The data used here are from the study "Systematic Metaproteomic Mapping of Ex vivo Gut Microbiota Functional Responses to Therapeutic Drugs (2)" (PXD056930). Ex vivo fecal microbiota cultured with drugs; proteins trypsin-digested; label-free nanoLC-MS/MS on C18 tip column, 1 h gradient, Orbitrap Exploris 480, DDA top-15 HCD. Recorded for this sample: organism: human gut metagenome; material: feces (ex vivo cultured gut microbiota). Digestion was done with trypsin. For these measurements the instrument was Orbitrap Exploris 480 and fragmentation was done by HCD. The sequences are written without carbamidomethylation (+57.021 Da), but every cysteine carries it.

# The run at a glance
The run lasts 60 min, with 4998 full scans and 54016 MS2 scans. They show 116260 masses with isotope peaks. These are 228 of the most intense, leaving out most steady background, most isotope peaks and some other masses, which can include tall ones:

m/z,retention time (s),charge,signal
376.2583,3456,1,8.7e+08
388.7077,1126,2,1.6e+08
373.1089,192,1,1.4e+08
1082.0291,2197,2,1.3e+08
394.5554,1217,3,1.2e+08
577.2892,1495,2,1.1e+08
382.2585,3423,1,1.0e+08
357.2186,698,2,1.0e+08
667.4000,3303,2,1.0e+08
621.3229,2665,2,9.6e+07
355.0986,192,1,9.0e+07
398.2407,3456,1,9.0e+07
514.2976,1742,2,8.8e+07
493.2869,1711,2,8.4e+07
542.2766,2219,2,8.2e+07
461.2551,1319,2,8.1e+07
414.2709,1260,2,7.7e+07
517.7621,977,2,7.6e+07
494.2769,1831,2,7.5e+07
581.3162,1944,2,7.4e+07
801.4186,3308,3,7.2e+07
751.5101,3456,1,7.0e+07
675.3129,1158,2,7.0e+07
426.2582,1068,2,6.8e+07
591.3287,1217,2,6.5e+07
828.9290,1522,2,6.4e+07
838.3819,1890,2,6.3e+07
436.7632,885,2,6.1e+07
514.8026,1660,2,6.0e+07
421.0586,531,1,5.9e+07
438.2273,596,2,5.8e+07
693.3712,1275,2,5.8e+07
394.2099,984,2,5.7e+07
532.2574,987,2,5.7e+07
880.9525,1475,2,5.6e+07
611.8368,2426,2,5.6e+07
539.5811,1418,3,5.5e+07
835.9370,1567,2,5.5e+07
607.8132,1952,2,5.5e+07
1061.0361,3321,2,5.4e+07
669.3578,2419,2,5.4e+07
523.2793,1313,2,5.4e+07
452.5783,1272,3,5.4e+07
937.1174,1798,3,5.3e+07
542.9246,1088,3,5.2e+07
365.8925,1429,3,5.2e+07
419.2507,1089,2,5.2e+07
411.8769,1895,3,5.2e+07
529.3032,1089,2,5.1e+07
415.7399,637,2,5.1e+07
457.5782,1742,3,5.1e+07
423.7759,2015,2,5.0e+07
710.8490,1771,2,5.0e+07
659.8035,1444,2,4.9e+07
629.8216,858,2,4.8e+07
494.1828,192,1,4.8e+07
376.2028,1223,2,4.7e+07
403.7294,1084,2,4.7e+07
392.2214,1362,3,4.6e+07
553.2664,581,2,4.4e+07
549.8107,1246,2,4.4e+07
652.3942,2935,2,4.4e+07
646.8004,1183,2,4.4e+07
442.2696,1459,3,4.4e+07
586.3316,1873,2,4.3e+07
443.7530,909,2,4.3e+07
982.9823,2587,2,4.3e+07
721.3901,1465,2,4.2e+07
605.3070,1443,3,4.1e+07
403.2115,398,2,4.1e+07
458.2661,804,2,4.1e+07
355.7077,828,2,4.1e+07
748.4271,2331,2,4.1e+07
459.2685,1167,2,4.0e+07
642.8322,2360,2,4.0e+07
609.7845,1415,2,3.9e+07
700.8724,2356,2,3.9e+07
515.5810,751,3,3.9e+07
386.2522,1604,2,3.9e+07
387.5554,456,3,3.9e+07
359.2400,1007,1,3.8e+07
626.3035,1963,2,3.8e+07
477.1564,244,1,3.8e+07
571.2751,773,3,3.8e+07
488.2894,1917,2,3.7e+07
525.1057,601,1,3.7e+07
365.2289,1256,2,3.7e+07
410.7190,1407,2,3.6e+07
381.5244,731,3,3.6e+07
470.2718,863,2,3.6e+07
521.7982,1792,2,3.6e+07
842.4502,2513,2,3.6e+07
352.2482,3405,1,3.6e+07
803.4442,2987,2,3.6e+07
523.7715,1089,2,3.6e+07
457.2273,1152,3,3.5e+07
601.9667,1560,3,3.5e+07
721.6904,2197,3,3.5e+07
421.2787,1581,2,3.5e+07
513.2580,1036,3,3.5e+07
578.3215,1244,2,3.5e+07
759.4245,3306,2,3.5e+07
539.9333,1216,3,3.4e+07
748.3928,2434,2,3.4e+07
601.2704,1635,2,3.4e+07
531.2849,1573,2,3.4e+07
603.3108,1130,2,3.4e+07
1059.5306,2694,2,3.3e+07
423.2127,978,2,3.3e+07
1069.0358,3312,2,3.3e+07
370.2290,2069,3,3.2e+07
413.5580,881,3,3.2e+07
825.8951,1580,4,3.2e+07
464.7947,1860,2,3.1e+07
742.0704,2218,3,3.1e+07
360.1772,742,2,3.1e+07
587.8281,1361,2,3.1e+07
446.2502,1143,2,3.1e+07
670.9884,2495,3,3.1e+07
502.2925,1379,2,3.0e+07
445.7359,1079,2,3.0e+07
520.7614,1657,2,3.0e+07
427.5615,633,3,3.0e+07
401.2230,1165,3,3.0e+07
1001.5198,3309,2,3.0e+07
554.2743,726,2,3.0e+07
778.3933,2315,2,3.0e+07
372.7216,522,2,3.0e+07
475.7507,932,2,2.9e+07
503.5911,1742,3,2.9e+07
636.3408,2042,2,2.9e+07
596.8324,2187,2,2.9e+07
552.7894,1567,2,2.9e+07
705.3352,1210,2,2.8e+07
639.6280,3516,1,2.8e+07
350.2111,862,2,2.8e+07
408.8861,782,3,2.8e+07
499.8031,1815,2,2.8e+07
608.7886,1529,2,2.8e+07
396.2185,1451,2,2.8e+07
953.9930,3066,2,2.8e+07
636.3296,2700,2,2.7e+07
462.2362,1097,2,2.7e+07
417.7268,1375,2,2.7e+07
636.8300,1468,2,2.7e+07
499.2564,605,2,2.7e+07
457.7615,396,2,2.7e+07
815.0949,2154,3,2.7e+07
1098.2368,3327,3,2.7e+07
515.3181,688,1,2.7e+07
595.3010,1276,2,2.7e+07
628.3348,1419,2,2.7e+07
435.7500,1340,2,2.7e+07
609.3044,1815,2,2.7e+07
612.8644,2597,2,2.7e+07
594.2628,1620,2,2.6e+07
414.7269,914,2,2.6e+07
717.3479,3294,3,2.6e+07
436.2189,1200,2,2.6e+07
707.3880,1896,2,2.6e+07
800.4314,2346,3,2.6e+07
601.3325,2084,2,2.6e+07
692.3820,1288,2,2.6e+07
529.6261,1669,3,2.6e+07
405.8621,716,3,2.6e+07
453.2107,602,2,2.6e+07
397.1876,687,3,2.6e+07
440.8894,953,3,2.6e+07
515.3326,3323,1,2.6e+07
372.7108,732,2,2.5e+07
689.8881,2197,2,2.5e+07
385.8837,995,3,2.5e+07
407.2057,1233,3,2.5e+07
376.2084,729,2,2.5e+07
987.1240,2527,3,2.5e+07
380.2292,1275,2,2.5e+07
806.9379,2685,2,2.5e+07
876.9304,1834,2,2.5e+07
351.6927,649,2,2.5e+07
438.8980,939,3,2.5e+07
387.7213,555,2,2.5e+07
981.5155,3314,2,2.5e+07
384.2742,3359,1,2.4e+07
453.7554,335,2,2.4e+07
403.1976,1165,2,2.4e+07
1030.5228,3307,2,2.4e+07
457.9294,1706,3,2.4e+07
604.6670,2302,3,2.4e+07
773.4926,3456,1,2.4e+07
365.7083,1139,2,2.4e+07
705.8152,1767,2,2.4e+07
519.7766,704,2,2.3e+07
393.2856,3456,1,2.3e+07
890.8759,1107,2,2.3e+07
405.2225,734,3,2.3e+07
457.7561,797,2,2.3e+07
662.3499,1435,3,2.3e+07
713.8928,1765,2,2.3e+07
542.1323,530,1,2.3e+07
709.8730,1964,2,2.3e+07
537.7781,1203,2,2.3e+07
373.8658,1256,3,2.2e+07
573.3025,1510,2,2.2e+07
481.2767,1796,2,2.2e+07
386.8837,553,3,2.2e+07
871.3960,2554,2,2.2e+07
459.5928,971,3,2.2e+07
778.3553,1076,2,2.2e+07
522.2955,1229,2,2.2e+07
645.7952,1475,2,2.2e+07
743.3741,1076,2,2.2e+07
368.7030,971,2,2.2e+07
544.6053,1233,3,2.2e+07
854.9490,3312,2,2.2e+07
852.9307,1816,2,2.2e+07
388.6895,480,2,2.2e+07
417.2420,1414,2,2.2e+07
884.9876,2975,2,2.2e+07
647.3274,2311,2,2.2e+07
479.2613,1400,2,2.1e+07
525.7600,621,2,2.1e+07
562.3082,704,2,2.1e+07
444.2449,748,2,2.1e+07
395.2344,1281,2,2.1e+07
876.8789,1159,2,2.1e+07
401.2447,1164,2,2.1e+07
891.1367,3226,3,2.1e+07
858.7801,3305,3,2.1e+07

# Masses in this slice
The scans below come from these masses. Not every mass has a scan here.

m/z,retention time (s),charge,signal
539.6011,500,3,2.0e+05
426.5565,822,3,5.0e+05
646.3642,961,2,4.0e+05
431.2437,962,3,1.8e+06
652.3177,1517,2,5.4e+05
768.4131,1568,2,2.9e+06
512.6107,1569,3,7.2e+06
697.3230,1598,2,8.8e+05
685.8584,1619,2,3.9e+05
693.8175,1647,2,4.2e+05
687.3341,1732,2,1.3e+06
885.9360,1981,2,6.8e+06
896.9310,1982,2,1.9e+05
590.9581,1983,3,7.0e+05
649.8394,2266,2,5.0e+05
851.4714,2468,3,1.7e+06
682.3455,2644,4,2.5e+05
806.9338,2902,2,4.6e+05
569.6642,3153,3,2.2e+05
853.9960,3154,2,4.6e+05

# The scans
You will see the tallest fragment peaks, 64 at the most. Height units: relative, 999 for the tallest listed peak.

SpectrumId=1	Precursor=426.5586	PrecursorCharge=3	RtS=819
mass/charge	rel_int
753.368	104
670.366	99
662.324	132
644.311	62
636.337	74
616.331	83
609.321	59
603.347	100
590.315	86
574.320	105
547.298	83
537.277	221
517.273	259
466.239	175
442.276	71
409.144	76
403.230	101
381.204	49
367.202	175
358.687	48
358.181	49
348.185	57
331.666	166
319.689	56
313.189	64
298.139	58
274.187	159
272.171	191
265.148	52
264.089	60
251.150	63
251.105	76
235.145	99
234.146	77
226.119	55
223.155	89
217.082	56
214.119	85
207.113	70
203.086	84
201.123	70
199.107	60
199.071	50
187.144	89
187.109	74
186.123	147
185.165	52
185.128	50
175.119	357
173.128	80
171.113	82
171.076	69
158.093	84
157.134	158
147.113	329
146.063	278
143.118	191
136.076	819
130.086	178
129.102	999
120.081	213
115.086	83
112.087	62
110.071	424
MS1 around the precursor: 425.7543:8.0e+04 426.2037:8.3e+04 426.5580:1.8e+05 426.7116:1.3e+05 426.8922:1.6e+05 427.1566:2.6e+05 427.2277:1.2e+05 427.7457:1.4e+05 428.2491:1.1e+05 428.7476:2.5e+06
Ranking:
  RFKDDVNEVR, 99%
Ions assigned: 112.087 imm R-NH3 | 120.081 imm F | 158.093 y1-NH3 | 175.119 y1 | 265.148 b4-H2O 2+ | 274.187 y2 | 331.666 b5 2+ | 381.204 b6 2+ | 403.230 y3 | 517.273 y4 | 547.298 b4 | 644.311 b5-H2O | 662.324 b5

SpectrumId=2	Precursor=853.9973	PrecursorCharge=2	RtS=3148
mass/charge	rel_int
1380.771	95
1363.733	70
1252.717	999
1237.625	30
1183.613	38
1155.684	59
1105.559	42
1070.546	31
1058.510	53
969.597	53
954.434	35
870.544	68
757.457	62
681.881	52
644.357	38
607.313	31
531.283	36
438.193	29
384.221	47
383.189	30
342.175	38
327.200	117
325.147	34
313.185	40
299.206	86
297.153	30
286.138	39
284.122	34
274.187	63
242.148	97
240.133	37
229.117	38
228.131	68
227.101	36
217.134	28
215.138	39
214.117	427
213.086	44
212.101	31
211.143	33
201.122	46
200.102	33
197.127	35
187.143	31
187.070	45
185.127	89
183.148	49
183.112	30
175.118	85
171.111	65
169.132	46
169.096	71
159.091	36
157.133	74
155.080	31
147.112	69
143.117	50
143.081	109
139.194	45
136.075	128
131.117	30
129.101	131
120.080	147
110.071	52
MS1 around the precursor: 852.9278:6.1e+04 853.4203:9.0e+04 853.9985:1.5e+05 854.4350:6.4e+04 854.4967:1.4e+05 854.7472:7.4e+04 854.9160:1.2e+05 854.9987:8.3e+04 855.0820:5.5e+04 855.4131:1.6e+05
Ranking:
  AAALQPGEVLLLENLR, 99%
Ions assigned: 143.081 b2 | 155.080 internal PG | 157.133 internal AL-CO | 175.118 y1 | 185.127 internal AL | 187.070 internal GE | 201.122 internal EV-CO | 214.117 b3 | 228.131 internal NL | 229.117 internal EV | 242.148 internal LQ | 284.122 internal PGE | 286.138 internal GEV | 299.206 a4 | 313.185 internal ALQ | 327.200 b4 | 383.189 internal PGEV | 384.221 internal AALQ | 531.283 y4 | 681.881 y12-H2O 2+ | 757.457 y6 | 870.544 y7 | 969.597 y8 | 1252.717 y11 | 1363.733 y12-NH3 | 1380.771 y12

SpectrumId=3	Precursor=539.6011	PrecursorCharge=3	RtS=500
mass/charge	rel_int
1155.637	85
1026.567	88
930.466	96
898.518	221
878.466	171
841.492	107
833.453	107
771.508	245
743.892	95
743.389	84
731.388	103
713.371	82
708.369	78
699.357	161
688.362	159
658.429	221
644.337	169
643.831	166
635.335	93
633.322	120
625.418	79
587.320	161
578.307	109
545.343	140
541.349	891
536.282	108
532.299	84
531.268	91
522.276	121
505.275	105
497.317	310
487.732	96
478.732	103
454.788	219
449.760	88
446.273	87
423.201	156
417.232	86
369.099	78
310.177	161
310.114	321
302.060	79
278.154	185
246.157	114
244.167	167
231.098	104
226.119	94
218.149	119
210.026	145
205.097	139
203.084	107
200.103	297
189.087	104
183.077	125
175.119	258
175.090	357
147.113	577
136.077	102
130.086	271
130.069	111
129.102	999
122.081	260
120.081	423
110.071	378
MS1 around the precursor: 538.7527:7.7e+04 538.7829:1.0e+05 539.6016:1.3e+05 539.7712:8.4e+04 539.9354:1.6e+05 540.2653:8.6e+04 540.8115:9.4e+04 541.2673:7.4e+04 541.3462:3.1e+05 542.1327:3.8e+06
Ranking:
  MAQMEQGSEKPRPK, 99%
Ions assigned: 129.102 y1-H2O | 130.086 y1-NH3 | 147.113 y1 | 175.090 a2 | 203.084 b2 | 244.167 y2 | 449.760 y8 2+ | 497.317 y4 | 505.275 y9-NH3 2+ | 578.307 y10 2+ | 625.418 y5 | 643.831 y11 2+ | 644.337 y11 2+ isotope | 699.357 y12-NH3 2+ | 743.389 y13 2+ | 743.892 y13 2+ isotope | 841.492 y7 | 898.518 y8 | 1026.567 y9

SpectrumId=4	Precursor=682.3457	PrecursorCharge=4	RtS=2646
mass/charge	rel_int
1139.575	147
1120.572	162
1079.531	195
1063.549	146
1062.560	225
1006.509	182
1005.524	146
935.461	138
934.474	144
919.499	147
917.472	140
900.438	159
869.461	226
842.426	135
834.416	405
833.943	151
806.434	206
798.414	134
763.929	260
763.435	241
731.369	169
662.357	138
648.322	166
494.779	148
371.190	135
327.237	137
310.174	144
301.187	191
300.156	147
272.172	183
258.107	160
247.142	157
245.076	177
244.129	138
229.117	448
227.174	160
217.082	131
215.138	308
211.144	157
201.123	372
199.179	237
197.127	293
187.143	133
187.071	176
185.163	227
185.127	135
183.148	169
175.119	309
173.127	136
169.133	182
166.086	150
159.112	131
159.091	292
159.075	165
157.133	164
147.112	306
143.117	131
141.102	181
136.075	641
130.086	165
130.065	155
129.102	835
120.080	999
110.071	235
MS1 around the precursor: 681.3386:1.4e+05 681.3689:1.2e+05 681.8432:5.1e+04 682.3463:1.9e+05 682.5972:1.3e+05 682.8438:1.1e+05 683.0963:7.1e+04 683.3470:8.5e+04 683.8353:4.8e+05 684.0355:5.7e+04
Ranking:
  IDAAFQDEVAASEGFLKQPVGKDYK, 90%
Ions assigned: 120.080 imm F | 129.102 y1-H2O | 130.086 y1-NH3 | 136.075 imm Y | 147.112 y1 | 201.123 a2 | 229.117 b2 | 258.107 internal DAA | 300.156 b3 | 310.174 y2 | 371.190 b4 | 798.414 y14 2+ | 806.434 y7 | 833.943 y15 2+ | 869.461 y16 2+ | 917.472 y8-NH3

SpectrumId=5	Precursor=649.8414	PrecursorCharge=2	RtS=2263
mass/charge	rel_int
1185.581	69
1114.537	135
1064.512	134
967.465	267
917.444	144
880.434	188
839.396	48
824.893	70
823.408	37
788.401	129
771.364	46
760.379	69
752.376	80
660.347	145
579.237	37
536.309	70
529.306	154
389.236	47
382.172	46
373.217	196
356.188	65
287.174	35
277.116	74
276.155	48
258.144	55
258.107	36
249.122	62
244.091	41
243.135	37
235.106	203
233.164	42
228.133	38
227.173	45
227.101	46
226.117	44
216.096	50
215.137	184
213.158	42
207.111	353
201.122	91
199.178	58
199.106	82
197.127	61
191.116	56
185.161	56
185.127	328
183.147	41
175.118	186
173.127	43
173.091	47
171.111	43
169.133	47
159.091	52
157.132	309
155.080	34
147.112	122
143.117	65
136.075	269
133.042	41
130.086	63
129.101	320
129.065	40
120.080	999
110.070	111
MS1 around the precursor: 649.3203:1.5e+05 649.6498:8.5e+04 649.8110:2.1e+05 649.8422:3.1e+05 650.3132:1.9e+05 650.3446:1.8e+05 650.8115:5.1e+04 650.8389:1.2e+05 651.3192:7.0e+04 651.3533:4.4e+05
Ranking:
  IAFSGATDFIEK, 90%
Ions assigned: 120.080 imm F | 129.101 y1-H2O | 130.086 y1-NH3 | 147.112 y1 | 157.132 a2 | 185.127 b2 | 216.096 internal SGA | 258.144 y2-H2O | 276.155 y2 | 389.236 y3 | 536.309 y4 | 752.376 y6 | 823.408 y7 | 880.434 y8 | 967.465 y9 | 1114.537 y10
Likely also present: SFFEQMGVPTR, 2+, precursor 649.81. Ions: 175.118 y1 | 235.106 b2 | 373.217 y3 | 382.172 b3 | 529.306 y5 | 660.347 y6 | 788.401 y7 | 917.444 y8 | 1064.512 y9

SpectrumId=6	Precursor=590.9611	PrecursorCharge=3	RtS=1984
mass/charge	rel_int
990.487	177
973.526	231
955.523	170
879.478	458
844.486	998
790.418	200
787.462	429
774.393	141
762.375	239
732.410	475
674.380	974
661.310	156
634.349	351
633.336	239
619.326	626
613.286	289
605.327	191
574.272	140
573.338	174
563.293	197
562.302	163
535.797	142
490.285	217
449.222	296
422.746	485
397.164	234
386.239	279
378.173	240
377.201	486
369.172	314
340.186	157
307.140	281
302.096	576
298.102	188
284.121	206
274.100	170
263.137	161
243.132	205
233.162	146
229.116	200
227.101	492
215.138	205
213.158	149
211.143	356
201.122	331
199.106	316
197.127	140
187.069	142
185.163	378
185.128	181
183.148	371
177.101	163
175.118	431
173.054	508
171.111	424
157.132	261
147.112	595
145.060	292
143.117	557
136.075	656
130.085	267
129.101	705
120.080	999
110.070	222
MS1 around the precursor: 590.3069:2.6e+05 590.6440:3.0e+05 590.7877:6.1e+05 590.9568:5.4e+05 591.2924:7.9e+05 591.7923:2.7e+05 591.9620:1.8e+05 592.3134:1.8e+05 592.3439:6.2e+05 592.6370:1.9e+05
Ranking:
  AVAEQNPADIEALAACK, 99%
Ions assigned: 129.101 y1-H2O | 130.085 y1-NH3 | 143.117 a2 | 147.112 y1 | 171.111 b2 | 307.140 y2 | 378.173 y3 | 449.222 y4 | 562.302 y5 | 613.286 b6 | 633.336 y6 | 762.375 y7 | 990.487 y9

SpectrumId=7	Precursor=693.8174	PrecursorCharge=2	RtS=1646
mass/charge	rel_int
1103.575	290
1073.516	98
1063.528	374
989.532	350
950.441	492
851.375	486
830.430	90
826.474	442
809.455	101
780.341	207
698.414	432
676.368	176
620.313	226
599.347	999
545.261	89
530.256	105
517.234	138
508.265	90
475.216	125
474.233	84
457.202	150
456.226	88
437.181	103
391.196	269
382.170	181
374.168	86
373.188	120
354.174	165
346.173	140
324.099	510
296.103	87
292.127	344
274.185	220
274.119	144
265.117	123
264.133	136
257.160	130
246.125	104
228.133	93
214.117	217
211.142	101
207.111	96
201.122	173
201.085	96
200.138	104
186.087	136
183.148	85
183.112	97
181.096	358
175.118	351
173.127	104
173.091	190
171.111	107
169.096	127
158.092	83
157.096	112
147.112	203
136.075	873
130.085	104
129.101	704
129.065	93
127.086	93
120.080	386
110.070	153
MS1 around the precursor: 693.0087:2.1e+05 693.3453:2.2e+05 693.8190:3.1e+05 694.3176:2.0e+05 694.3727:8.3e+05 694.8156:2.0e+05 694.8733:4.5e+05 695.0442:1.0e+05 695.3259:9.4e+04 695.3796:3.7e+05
Ranking:
  YCIVACPYNAR, 95%
Ions assigned: 136.075 imm Y | 158.092 y1-NH3 | 175.118 y1 | 296.103 a2 | 324.099 b2 | 373.188 internal CIV | 437.181 b3 | 620.313 y5 | 780.341 y6 | 851.375 y7 | 950.441 y8 | 1063.528 y9
Likely also present: VGGANYQVPVEVR, 2+, precursor 694.37. Ions: 157.096 b2 | 214.117 b3 | 274.185 y2 | 599.347 y5 | 698.414 y6 | 826.474 y7 | 989.532 y8 | 1103.575 y9

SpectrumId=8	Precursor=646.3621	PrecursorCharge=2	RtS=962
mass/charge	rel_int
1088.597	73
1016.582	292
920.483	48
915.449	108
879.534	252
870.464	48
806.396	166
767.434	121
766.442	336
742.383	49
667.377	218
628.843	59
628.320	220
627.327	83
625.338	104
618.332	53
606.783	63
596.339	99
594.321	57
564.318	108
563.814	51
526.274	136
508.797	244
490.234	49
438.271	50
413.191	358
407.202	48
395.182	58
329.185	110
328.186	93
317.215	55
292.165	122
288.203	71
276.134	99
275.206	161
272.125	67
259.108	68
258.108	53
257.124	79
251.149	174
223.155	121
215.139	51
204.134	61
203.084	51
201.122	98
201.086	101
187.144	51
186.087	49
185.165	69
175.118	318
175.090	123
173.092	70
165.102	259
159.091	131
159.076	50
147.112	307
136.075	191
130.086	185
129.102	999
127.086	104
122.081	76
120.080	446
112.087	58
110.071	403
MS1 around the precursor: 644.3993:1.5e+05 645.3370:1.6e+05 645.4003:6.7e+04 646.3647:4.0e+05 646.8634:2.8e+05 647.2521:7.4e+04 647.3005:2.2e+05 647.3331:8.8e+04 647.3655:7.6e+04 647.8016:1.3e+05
Ranking:
  FQHLVAGTYKK, 99%
Ions assigned: 110.071 imm H | 120.080 imm F | 129.102 y1-H2O | 130.086 y1-NH3 | 136.075 imm Y | 147.112 y1 | 159.076 internal GT | 223.155 internal HL-CO | 251.149 internal HL | 259.108 b2-NH3 | 275.206 y2 | 276.134 b2 | 292.165 internal YK | 395.182 b3-H2O | 413.191 b3 | 438.271 y3 | 508.797 y9 2+ | 526.274 b4 | 563.814 y10-H2O 2+ | 564.318 y10-NH3 2+ | 596.339 y5 | 625.338 b5 | 667.377 y6 | 766.442 y7 | 879.534 y8 | 1016.582 y9

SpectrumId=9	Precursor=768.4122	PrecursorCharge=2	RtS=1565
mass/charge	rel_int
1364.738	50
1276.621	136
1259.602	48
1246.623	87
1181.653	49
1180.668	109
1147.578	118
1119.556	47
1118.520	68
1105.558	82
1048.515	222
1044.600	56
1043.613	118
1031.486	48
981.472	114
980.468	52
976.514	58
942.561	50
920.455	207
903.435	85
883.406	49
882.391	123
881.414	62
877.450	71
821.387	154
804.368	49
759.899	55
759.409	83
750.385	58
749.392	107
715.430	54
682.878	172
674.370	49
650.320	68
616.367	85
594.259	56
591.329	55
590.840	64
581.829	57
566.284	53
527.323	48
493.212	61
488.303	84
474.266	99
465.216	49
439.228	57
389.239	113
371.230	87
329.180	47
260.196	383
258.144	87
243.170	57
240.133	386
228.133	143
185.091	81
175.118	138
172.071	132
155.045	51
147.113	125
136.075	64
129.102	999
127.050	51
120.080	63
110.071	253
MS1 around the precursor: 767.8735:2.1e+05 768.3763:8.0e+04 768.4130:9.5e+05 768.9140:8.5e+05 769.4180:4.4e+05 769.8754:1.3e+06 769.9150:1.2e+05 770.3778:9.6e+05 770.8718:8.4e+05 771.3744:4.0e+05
Ranking:
  GNPSHTNLVQVEKI, 99%
Ions assigned: 110.071 imm H | 155.045 b2-NH3 | 172.071 b2 | 185.091 internal PS | 228.133 internal NL | 240.133 internal EK-H2O | 243.170 y2-NH3 | 258.144 internal EK | 260.196 y2 | 329.180 internal TNL | 371.230 y3-H2O | 389.239 y3 | 465.216 a5 | 488.303 y4 | 493.212 b5 | 581.829 y10-H2O 2+ | 590.840 y10 2+ | 594.259 b6 | 616.367 y5 | 650.320 internal PSHTNL | 674.370 y12-NH3 2+ | 682.878 y12 2+ | 715.430 y6 | 759.409 parent-H2O 2+ | 759.899 parent-NH3 2+ | 804.368 b8-NH3 | 821.387 b8 | 903.435 b9-NH3 | 920.455 b9 | 942.561 y8 | 1031.486 b10-NH3 | 1043.613 y9 | 1048.515 b10 | 1147.578 b11 | 1180.668 y10 | 1259.602 b12-NH3 | 1276.621 b12 | 1364.738 y12

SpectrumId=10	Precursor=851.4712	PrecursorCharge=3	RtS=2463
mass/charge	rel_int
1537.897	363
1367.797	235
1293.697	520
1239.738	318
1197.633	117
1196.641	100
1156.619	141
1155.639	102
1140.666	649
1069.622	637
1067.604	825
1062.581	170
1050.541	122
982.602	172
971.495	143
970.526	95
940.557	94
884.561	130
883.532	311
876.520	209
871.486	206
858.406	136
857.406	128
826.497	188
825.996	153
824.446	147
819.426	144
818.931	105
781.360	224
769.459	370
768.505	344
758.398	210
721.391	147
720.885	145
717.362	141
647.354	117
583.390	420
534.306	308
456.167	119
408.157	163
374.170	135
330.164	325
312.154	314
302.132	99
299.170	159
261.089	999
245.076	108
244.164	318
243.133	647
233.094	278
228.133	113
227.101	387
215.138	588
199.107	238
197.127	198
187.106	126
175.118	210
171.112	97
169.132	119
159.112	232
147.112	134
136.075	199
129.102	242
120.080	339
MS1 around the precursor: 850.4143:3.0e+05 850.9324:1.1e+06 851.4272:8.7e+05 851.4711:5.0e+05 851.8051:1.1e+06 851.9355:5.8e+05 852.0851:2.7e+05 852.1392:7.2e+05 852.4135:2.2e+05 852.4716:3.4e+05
Ranking:
  IESVDEQTIGLQVASVDGKPVVIR, 99%
Ions assigned: 159.112 internal SV-CO | 169.132 internal PV-CO | 171.112 internal IG | 175.118 y1 | 187.106 internal SV | 197.127 internal PV | 215.138 a2 | 228.133 internal QV | 243.133 b2 | 245.076 internal DE | 299.170 internal GLQ | 302.132 internal SVD | 312.154 b3-H2O | 330.164 b3 | 583.390 y5 | 768.505 y7 | 769.459 y15 2+ | 825.996 y16 2+ | 826.497 y16 2+ isotope | 876.520 y17 2+ | 883.532 y8 | 982.602 y9 | 1062.581 y20 2+ | 1069.622 y10 | 1140.666 y11 | 1155.639 y22 2+ | 1239.738 y12 | 1367.797 y13 | 1537.897 y15
Likely also present: MEFPEPVISQAVEPK, 2+, precursor 850.93. Ions: 147.112 y1 | 244.164 y2 | 261.089 b2 | 408.157 b3 | 758.398 y7 | 871.486 y8 | 1067.604 y10 | 1196.641 y11 | 1293.697 y12

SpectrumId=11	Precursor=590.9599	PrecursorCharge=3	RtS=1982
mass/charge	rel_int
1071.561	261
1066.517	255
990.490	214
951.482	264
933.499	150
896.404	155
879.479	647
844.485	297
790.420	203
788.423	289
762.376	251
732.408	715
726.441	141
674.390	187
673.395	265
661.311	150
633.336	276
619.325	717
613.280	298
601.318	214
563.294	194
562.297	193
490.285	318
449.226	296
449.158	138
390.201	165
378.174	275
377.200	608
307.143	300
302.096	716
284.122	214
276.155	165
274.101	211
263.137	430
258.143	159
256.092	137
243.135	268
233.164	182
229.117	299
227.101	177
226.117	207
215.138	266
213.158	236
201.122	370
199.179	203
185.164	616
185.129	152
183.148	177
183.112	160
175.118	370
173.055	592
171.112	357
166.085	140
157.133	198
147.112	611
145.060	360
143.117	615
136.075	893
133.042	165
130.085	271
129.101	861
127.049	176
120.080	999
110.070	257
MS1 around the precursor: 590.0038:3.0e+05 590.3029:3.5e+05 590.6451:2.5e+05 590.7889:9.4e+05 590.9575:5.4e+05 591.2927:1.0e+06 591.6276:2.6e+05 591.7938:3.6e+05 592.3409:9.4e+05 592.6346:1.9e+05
The same precursor as scan 6 and at about the same time. The peaks in common include that scan's b2, y1, y2, y3, y5, y6, y7 and y9.
Ranking:
  AVAEQNPADIEALAACK, 99%
Ions assigned: 129.101 y1-H2O | 130.085 y1-NH3 | 133.042 imm C(cam) | 143.117 a2 | 147.112 y1 | 171.112 b2 | 307.143 y2 | 378.174 y3 | 562.297 y5 | 633.336 y6 | 762.376 y7 | 896.404 b9 | 990.490 y9

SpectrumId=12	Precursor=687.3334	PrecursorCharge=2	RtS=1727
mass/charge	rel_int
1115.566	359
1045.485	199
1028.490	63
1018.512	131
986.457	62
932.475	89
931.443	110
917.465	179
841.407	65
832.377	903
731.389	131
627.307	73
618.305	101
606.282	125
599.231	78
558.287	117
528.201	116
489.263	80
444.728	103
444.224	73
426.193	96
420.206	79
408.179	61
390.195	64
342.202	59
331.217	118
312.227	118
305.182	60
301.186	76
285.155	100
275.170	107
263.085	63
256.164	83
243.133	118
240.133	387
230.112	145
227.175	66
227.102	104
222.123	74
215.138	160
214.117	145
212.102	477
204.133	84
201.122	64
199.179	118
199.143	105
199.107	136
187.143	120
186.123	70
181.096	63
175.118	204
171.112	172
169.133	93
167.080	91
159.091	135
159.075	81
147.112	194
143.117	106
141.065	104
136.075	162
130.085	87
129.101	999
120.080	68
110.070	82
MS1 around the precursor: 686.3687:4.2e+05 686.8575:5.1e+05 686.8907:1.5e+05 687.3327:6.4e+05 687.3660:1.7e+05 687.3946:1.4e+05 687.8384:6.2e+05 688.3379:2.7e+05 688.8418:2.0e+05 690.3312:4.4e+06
Ranking:
  GTAVNVPEWDASK, 90%
Ions assigned: 129.101 y1-H2O | 130.085 y1-NH3 | 141.065 b2-H2O | 147.112 y1 | 159.075 b2 | 159.091 imm W | 212.102 b3-H2O | 230.112 b3 | 285.155 internal AVN | 305.182 y3 | 408.179 y7-NH3 2+ | 420.206 y4 | 426.193 b5-NH3 | 528.201 internal PEWD | 606.282 y5 | 832.377 y7 | 931.443 y8 | 1045.485 y9
Likely also present: EKPTWLEVDAGK, 2+, precursor 686.86. Ions: 204.133 y2 | 275.170 y3 | 390.195 y4 | 489.263 y5 | 618.305 y6 | 731.389 y7 | 917.465 y8 | 1018.512 y9 | 1115.566 y10

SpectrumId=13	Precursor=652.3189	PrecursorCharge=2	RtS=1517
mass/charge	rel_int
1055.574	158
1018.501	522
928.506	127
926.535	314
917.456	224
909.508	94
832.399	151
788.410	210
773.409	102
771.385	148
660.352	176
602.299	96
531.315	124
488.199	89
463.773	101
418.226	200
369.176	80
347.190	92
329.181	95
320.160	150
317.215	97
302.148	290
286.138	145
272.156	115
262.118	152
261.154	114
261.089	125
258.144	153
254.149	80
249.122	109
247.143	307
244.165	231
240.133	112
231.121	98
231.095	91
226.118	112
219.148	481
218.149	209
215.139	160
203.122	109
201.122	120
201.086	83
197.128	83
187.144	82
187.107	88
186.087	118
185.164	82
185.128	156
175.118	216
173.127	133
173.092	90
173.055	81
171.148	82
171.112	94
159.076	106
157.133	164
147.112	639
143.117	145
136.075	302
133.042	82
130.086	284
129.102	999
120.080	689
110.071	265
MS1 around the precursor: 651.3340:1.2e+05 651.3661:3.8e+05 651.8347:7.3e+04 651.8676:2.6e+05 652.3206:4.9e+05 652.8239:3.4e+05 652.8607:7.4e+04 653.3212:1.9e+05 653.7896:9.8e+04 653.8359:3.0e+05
Ranking:
  DGITEQELAEAK, 99%
Ions assigned: 129.102 y1-H2O | 130.086 y1-NH3 | 147.112 y1 | 173.055 b2 | 201.122 y2-NH3 | 218.149 y2 | 258.144 a3 | 286.138 b3 | 329.181 y3-H2O | 347.190 y3 | 369.176 b4-H2O | 418.226 y4 | 488.199 internal TEQE | 531.315 y5 | 660.352 y6 | 771.385 y7-NH3 | 788.410 y7 | 917.456 y8 | 1018.501 y9

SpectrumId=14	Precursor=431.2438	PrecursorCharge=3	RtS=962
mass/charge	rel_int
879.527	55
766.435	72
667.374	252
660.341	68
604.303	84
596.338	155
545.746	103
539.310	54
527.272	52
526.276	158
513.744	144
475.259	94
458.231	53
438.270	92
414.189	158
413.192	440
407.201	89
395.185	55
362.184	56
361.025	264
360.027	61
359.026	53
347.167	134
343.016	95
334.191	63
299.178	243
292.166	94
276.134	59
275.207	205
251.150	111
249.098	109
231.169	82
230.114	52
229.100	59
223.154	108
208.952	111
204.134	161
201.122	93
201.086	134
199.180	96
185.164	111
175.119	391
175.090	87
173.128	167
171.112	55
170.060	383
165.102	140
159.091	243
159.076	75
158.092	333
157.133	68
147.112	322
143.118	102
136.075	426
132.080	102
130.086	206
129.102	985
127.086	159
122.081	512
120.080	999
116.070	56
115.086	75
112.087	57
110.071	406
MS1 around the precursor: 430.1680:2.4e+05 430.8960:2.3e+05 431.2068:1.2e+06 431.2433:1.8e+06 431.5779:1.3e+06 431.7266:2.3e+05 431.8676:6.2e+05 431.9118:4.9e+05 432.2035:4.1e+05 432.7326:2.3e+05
The same neutral mass as scan 8, in a different charge state and at about the same time. Recurring here: that scan's b4, y1, y2, y3, y5, y6, y7 and y8.
Ranking:
  FQHLVAGTYKK, 99%
Ions assigned: 110.071 imm H | 120.080 imm F | 129.102 y1-H2O | 130.086 y1-NH3 | 136.075 imm Y | 147.112 y1 | 230.114 internal AGT | 275.207 y2 | 276.134 b2 | 334.191 y6 2+ | 395.185 b3-H2O | 413.192 b3 | 438.270 y3 | 526.276 b4 | 596.338 y5 | 667.374 y6 | 766.435 y7 | 879.527 y8

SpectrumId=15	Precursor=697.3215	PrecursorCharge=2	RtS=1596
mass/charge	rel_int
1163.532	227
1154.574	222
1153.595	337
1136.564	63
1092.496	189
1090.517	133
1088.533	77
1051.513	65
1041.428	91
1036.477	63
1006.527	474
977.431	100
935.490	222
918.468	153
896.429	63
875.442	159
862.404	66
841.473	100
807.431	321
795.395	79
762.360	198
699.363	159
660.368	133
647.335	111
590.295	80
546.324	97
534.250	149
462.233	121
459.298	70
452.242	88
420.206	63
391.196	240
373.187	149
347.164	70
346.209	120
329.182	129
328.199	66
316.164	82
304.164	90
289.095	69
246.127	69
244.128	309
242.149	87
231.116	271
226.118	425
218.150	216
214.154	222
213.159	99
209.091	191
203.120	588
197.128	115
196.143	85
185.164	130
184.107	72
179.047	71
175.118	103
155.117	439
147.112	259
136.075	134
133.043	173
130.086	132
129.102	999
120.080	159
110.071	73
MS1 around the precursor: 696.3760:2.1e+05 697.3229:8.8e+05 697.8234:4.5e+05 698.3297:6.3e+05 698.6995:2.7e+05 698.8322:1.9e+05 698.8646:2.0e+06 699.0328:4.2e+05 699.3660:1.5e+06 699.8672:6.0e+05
Ranking:
  VMAGCLDINASDK, 90%
Ions assigned: 129.102 y1-H2O | 130.086 y1-NH3 | 133.043 imm C(cam) | 147.112 y1 | 203.120 a2 | 231.116 b2 | 244.128 y2-H2O | 289.095 internal AGC | 420.206 y4 | 534.250 y5 | 647.335 y6 | 762.360 y7 | 875.442 y8 | 1092.496 y10 | 1163.532 y11

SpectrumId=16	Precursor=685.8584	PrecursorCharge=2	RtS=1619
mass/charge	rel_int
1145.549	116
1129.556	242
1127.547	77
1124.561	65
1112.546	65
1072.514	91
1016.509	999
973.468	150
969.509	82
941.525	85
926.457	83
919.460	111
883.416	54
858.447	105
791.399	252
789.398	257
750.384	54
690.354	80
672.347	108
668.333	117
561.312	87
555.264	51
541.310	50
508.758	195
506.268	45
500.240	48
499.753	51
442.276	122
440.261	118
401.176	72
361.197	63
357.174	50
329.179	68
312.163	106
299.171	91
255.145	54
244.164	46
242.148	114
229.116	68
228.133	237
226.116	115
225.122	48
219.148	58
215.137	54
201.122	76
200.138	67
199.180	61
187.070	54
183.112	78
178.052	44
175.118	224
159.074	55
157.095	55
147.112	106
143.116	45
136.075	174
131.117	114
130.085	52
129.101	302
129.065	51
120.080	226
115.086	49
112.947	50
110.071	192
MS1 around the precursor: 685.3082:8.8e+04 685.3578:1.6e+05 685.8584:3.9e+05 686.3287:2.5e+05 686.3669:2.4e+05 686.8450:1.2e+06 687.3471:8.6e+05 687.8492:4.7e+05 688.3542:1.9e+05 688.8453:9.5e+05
Ranking:
  LQGVDSVMTPPAR, 99%
Ions assigned: 175.118 y1 | 225.122 b2-NH3 | 242.148 b2 | 299.171 b3 | 440.261 y4 | 541.310 y5 | 672.347 y6 | 858.447 y8 | 973.468 y9 | 1112.546 y11-NH3 | 1129.556 y11

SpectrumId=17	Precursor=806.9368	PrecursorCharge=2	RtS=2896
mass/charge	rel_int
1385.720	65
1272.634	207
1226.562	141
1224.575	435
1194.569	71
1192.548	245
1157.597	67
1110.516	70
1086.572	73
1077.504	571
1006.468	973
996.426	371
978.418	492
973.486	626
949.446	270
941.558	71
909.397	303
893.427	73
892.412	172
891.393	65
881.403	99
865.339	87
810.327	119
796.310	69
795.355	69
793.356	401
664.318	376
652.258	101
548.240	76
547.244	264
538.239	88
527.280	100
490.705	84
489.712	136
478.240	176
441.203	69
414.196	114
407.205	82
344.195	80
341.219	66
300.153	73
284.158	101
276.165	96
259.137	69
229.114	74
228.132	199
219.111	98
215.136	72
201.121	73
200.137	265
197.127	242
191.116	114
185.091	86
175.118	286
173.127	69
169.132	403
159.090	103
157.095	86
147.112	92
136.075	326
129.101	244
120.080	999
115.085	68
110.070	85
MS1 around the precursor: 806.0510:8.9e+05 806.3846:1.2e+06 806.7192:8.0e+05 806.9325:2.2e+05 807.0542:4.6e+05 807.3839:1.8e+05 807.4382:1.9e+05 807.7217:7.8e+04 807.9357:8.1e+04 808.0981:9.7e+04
Ranking:
  NLIDALPEALATTDR, 90%
Ions assigned: 175.118 y1 | 200.137 a2 | 228.132 b2 | 341.219 b3 | 478.240 y9-H2O 2+ | 527.280 b5 | 973.486 y9 | 1086.572 y10 | 1157.597 y11 | 1272.634 y12 | 1385.720 y13

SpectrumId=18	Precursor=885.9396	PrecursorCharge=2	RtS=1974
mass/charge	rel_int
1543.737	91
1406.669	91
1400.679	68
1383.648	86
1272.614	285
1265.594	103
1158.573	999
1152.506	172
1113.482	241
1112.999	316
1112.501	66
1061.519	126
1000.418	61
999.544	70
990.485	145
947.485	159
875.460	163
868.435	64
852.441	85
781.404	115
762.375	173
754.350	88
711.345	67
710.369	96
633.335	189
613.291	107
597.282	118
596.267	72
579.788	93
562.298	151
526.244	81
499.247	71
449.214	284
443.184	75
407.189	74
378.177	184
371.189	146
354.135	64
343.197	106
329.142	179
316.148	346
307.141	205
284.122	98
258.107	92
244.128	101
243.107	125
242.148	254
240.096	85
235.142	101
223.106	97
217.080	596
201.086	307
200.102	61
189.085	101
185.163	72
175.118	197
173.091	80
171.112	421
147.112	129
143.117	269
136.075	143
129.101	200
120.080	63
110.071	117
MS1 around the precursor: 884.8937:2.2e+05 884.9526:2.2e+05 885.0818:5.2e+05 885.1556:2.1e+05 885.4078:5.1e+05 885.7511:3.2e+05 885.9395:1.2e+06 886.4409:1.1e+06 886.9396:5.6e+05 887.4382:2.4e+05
The same neutral mass as scan 6, at another charge and at about the same time. The peaks in common include that scan's y1, y2, y3, y4, y5, y6, y7 and y9.
Ranking:
  AVAEQNPADIEALAACK, 99%
Ions assigned: 129.101 y1-H2O | 143.117 a2 | 147.112 y1 | 171.112 b2 | 173.091 internal AE-CO | 201.086 internal AE | 240.096 internal EQ-H2O | 242.148 b3 | 243.107 internal QN | 258.107 internal EQ | 284.122 internal PAD | 307.141 y2 | 329.142 internal AEQ | 343.197 a4 | 371.189 b4 | 378.177 y3 | 443.184 internal AEQN | 449.214 y4 | 499.247 b5 | 526.244 internal PADIE | 562.298 y5 | 579.788 y11 2+ | 596.267 b6-NH3 | 597.282 internal PADIEA | 613.291 b6 | 633.335 y6 | 762.375 y7 | 875.460 y8 | 990.485 y9 | 1061.519 y10 | 1158.573 y11 | 1272.614 y12 | 1383.648 y13-NH3 | 1400.679 y13

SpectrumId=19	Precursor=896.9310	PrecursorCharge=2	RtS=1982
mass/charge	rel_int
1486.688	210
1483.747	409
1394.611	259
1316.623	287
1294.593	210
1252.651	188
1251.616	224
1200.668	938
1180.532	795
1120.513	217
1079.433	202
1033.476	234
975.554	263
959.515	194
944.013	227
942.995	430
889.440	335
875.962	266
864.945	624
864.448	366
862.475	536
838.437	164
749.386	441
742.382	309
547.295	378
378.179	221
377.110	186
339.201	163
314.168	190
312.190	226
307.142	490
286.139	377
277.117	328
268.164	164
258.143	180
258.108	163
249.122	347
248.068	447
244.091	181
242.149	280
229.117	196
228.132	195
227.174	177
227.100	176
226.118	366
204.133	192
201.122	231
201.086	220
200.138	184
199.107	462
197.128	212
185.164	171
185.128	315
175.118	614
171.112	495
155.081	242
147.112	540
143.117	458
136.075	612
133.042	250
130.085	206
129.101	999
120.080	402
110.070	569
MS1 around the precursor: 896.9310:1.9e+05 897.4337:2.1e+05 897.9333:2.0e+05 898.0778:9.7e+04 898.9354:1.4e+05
Ranking:
  AVAEQNPADIEALAACK plus a sodium ion in place of a proton (+21.982 Da), site not determined, 40%
Ions assigned: 129.101 y1-H2O | 130.085 y1-NH3 | 133.042 imm C(cam) | 143.117 a2 | 147.112 y1 | 171.112 b2 | 242.149 b3 | 307.142 y2 | 378.179 y3 | 1294.593 y12

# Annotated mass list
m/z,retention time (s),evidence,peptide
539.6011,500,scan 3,MAQMEQGSEKPRPK
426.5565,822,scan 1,RFKDDVNEVR
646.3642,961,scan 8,FQHLVAGTYKK
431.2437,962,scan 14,FQHLVAGTYKK
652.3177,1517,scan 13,DGITEQELAEAK
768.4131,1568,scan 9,GNPSHTNLVQVEKI
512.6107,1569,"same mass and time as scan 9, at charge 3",GNPSHTNLVQVEKI
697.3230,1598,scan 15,VMAGCLDINASDK
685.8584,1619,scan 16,LQGVDSVMTPPAR
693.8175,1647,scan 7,YCIVACPYNAR
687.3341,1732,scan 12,GTAVNVPEWDASK
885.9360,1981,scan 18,AVAEQNPADIEALAACK
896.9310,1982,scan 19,AVAEQNPADIEALAACK + a sodium ion in place of a proton (+21.982 Da) (site open) (only a guess)
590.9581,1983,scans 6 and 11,AVAEQNPADIEALAACK
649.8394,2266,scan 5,IAFSGATDFIEK
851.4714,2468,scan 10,IESVDEQTIGLQVASVDGKPVVIR
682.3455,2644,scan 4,IDAAFQDEVAASEGFLKQPVGKDYK
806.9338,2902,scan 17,NLIDALPEALATTDR
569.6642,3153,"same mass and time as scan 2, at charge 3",AAALQPGEVLLLENLR
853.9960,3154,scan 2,AAALQPGEVLLLENLR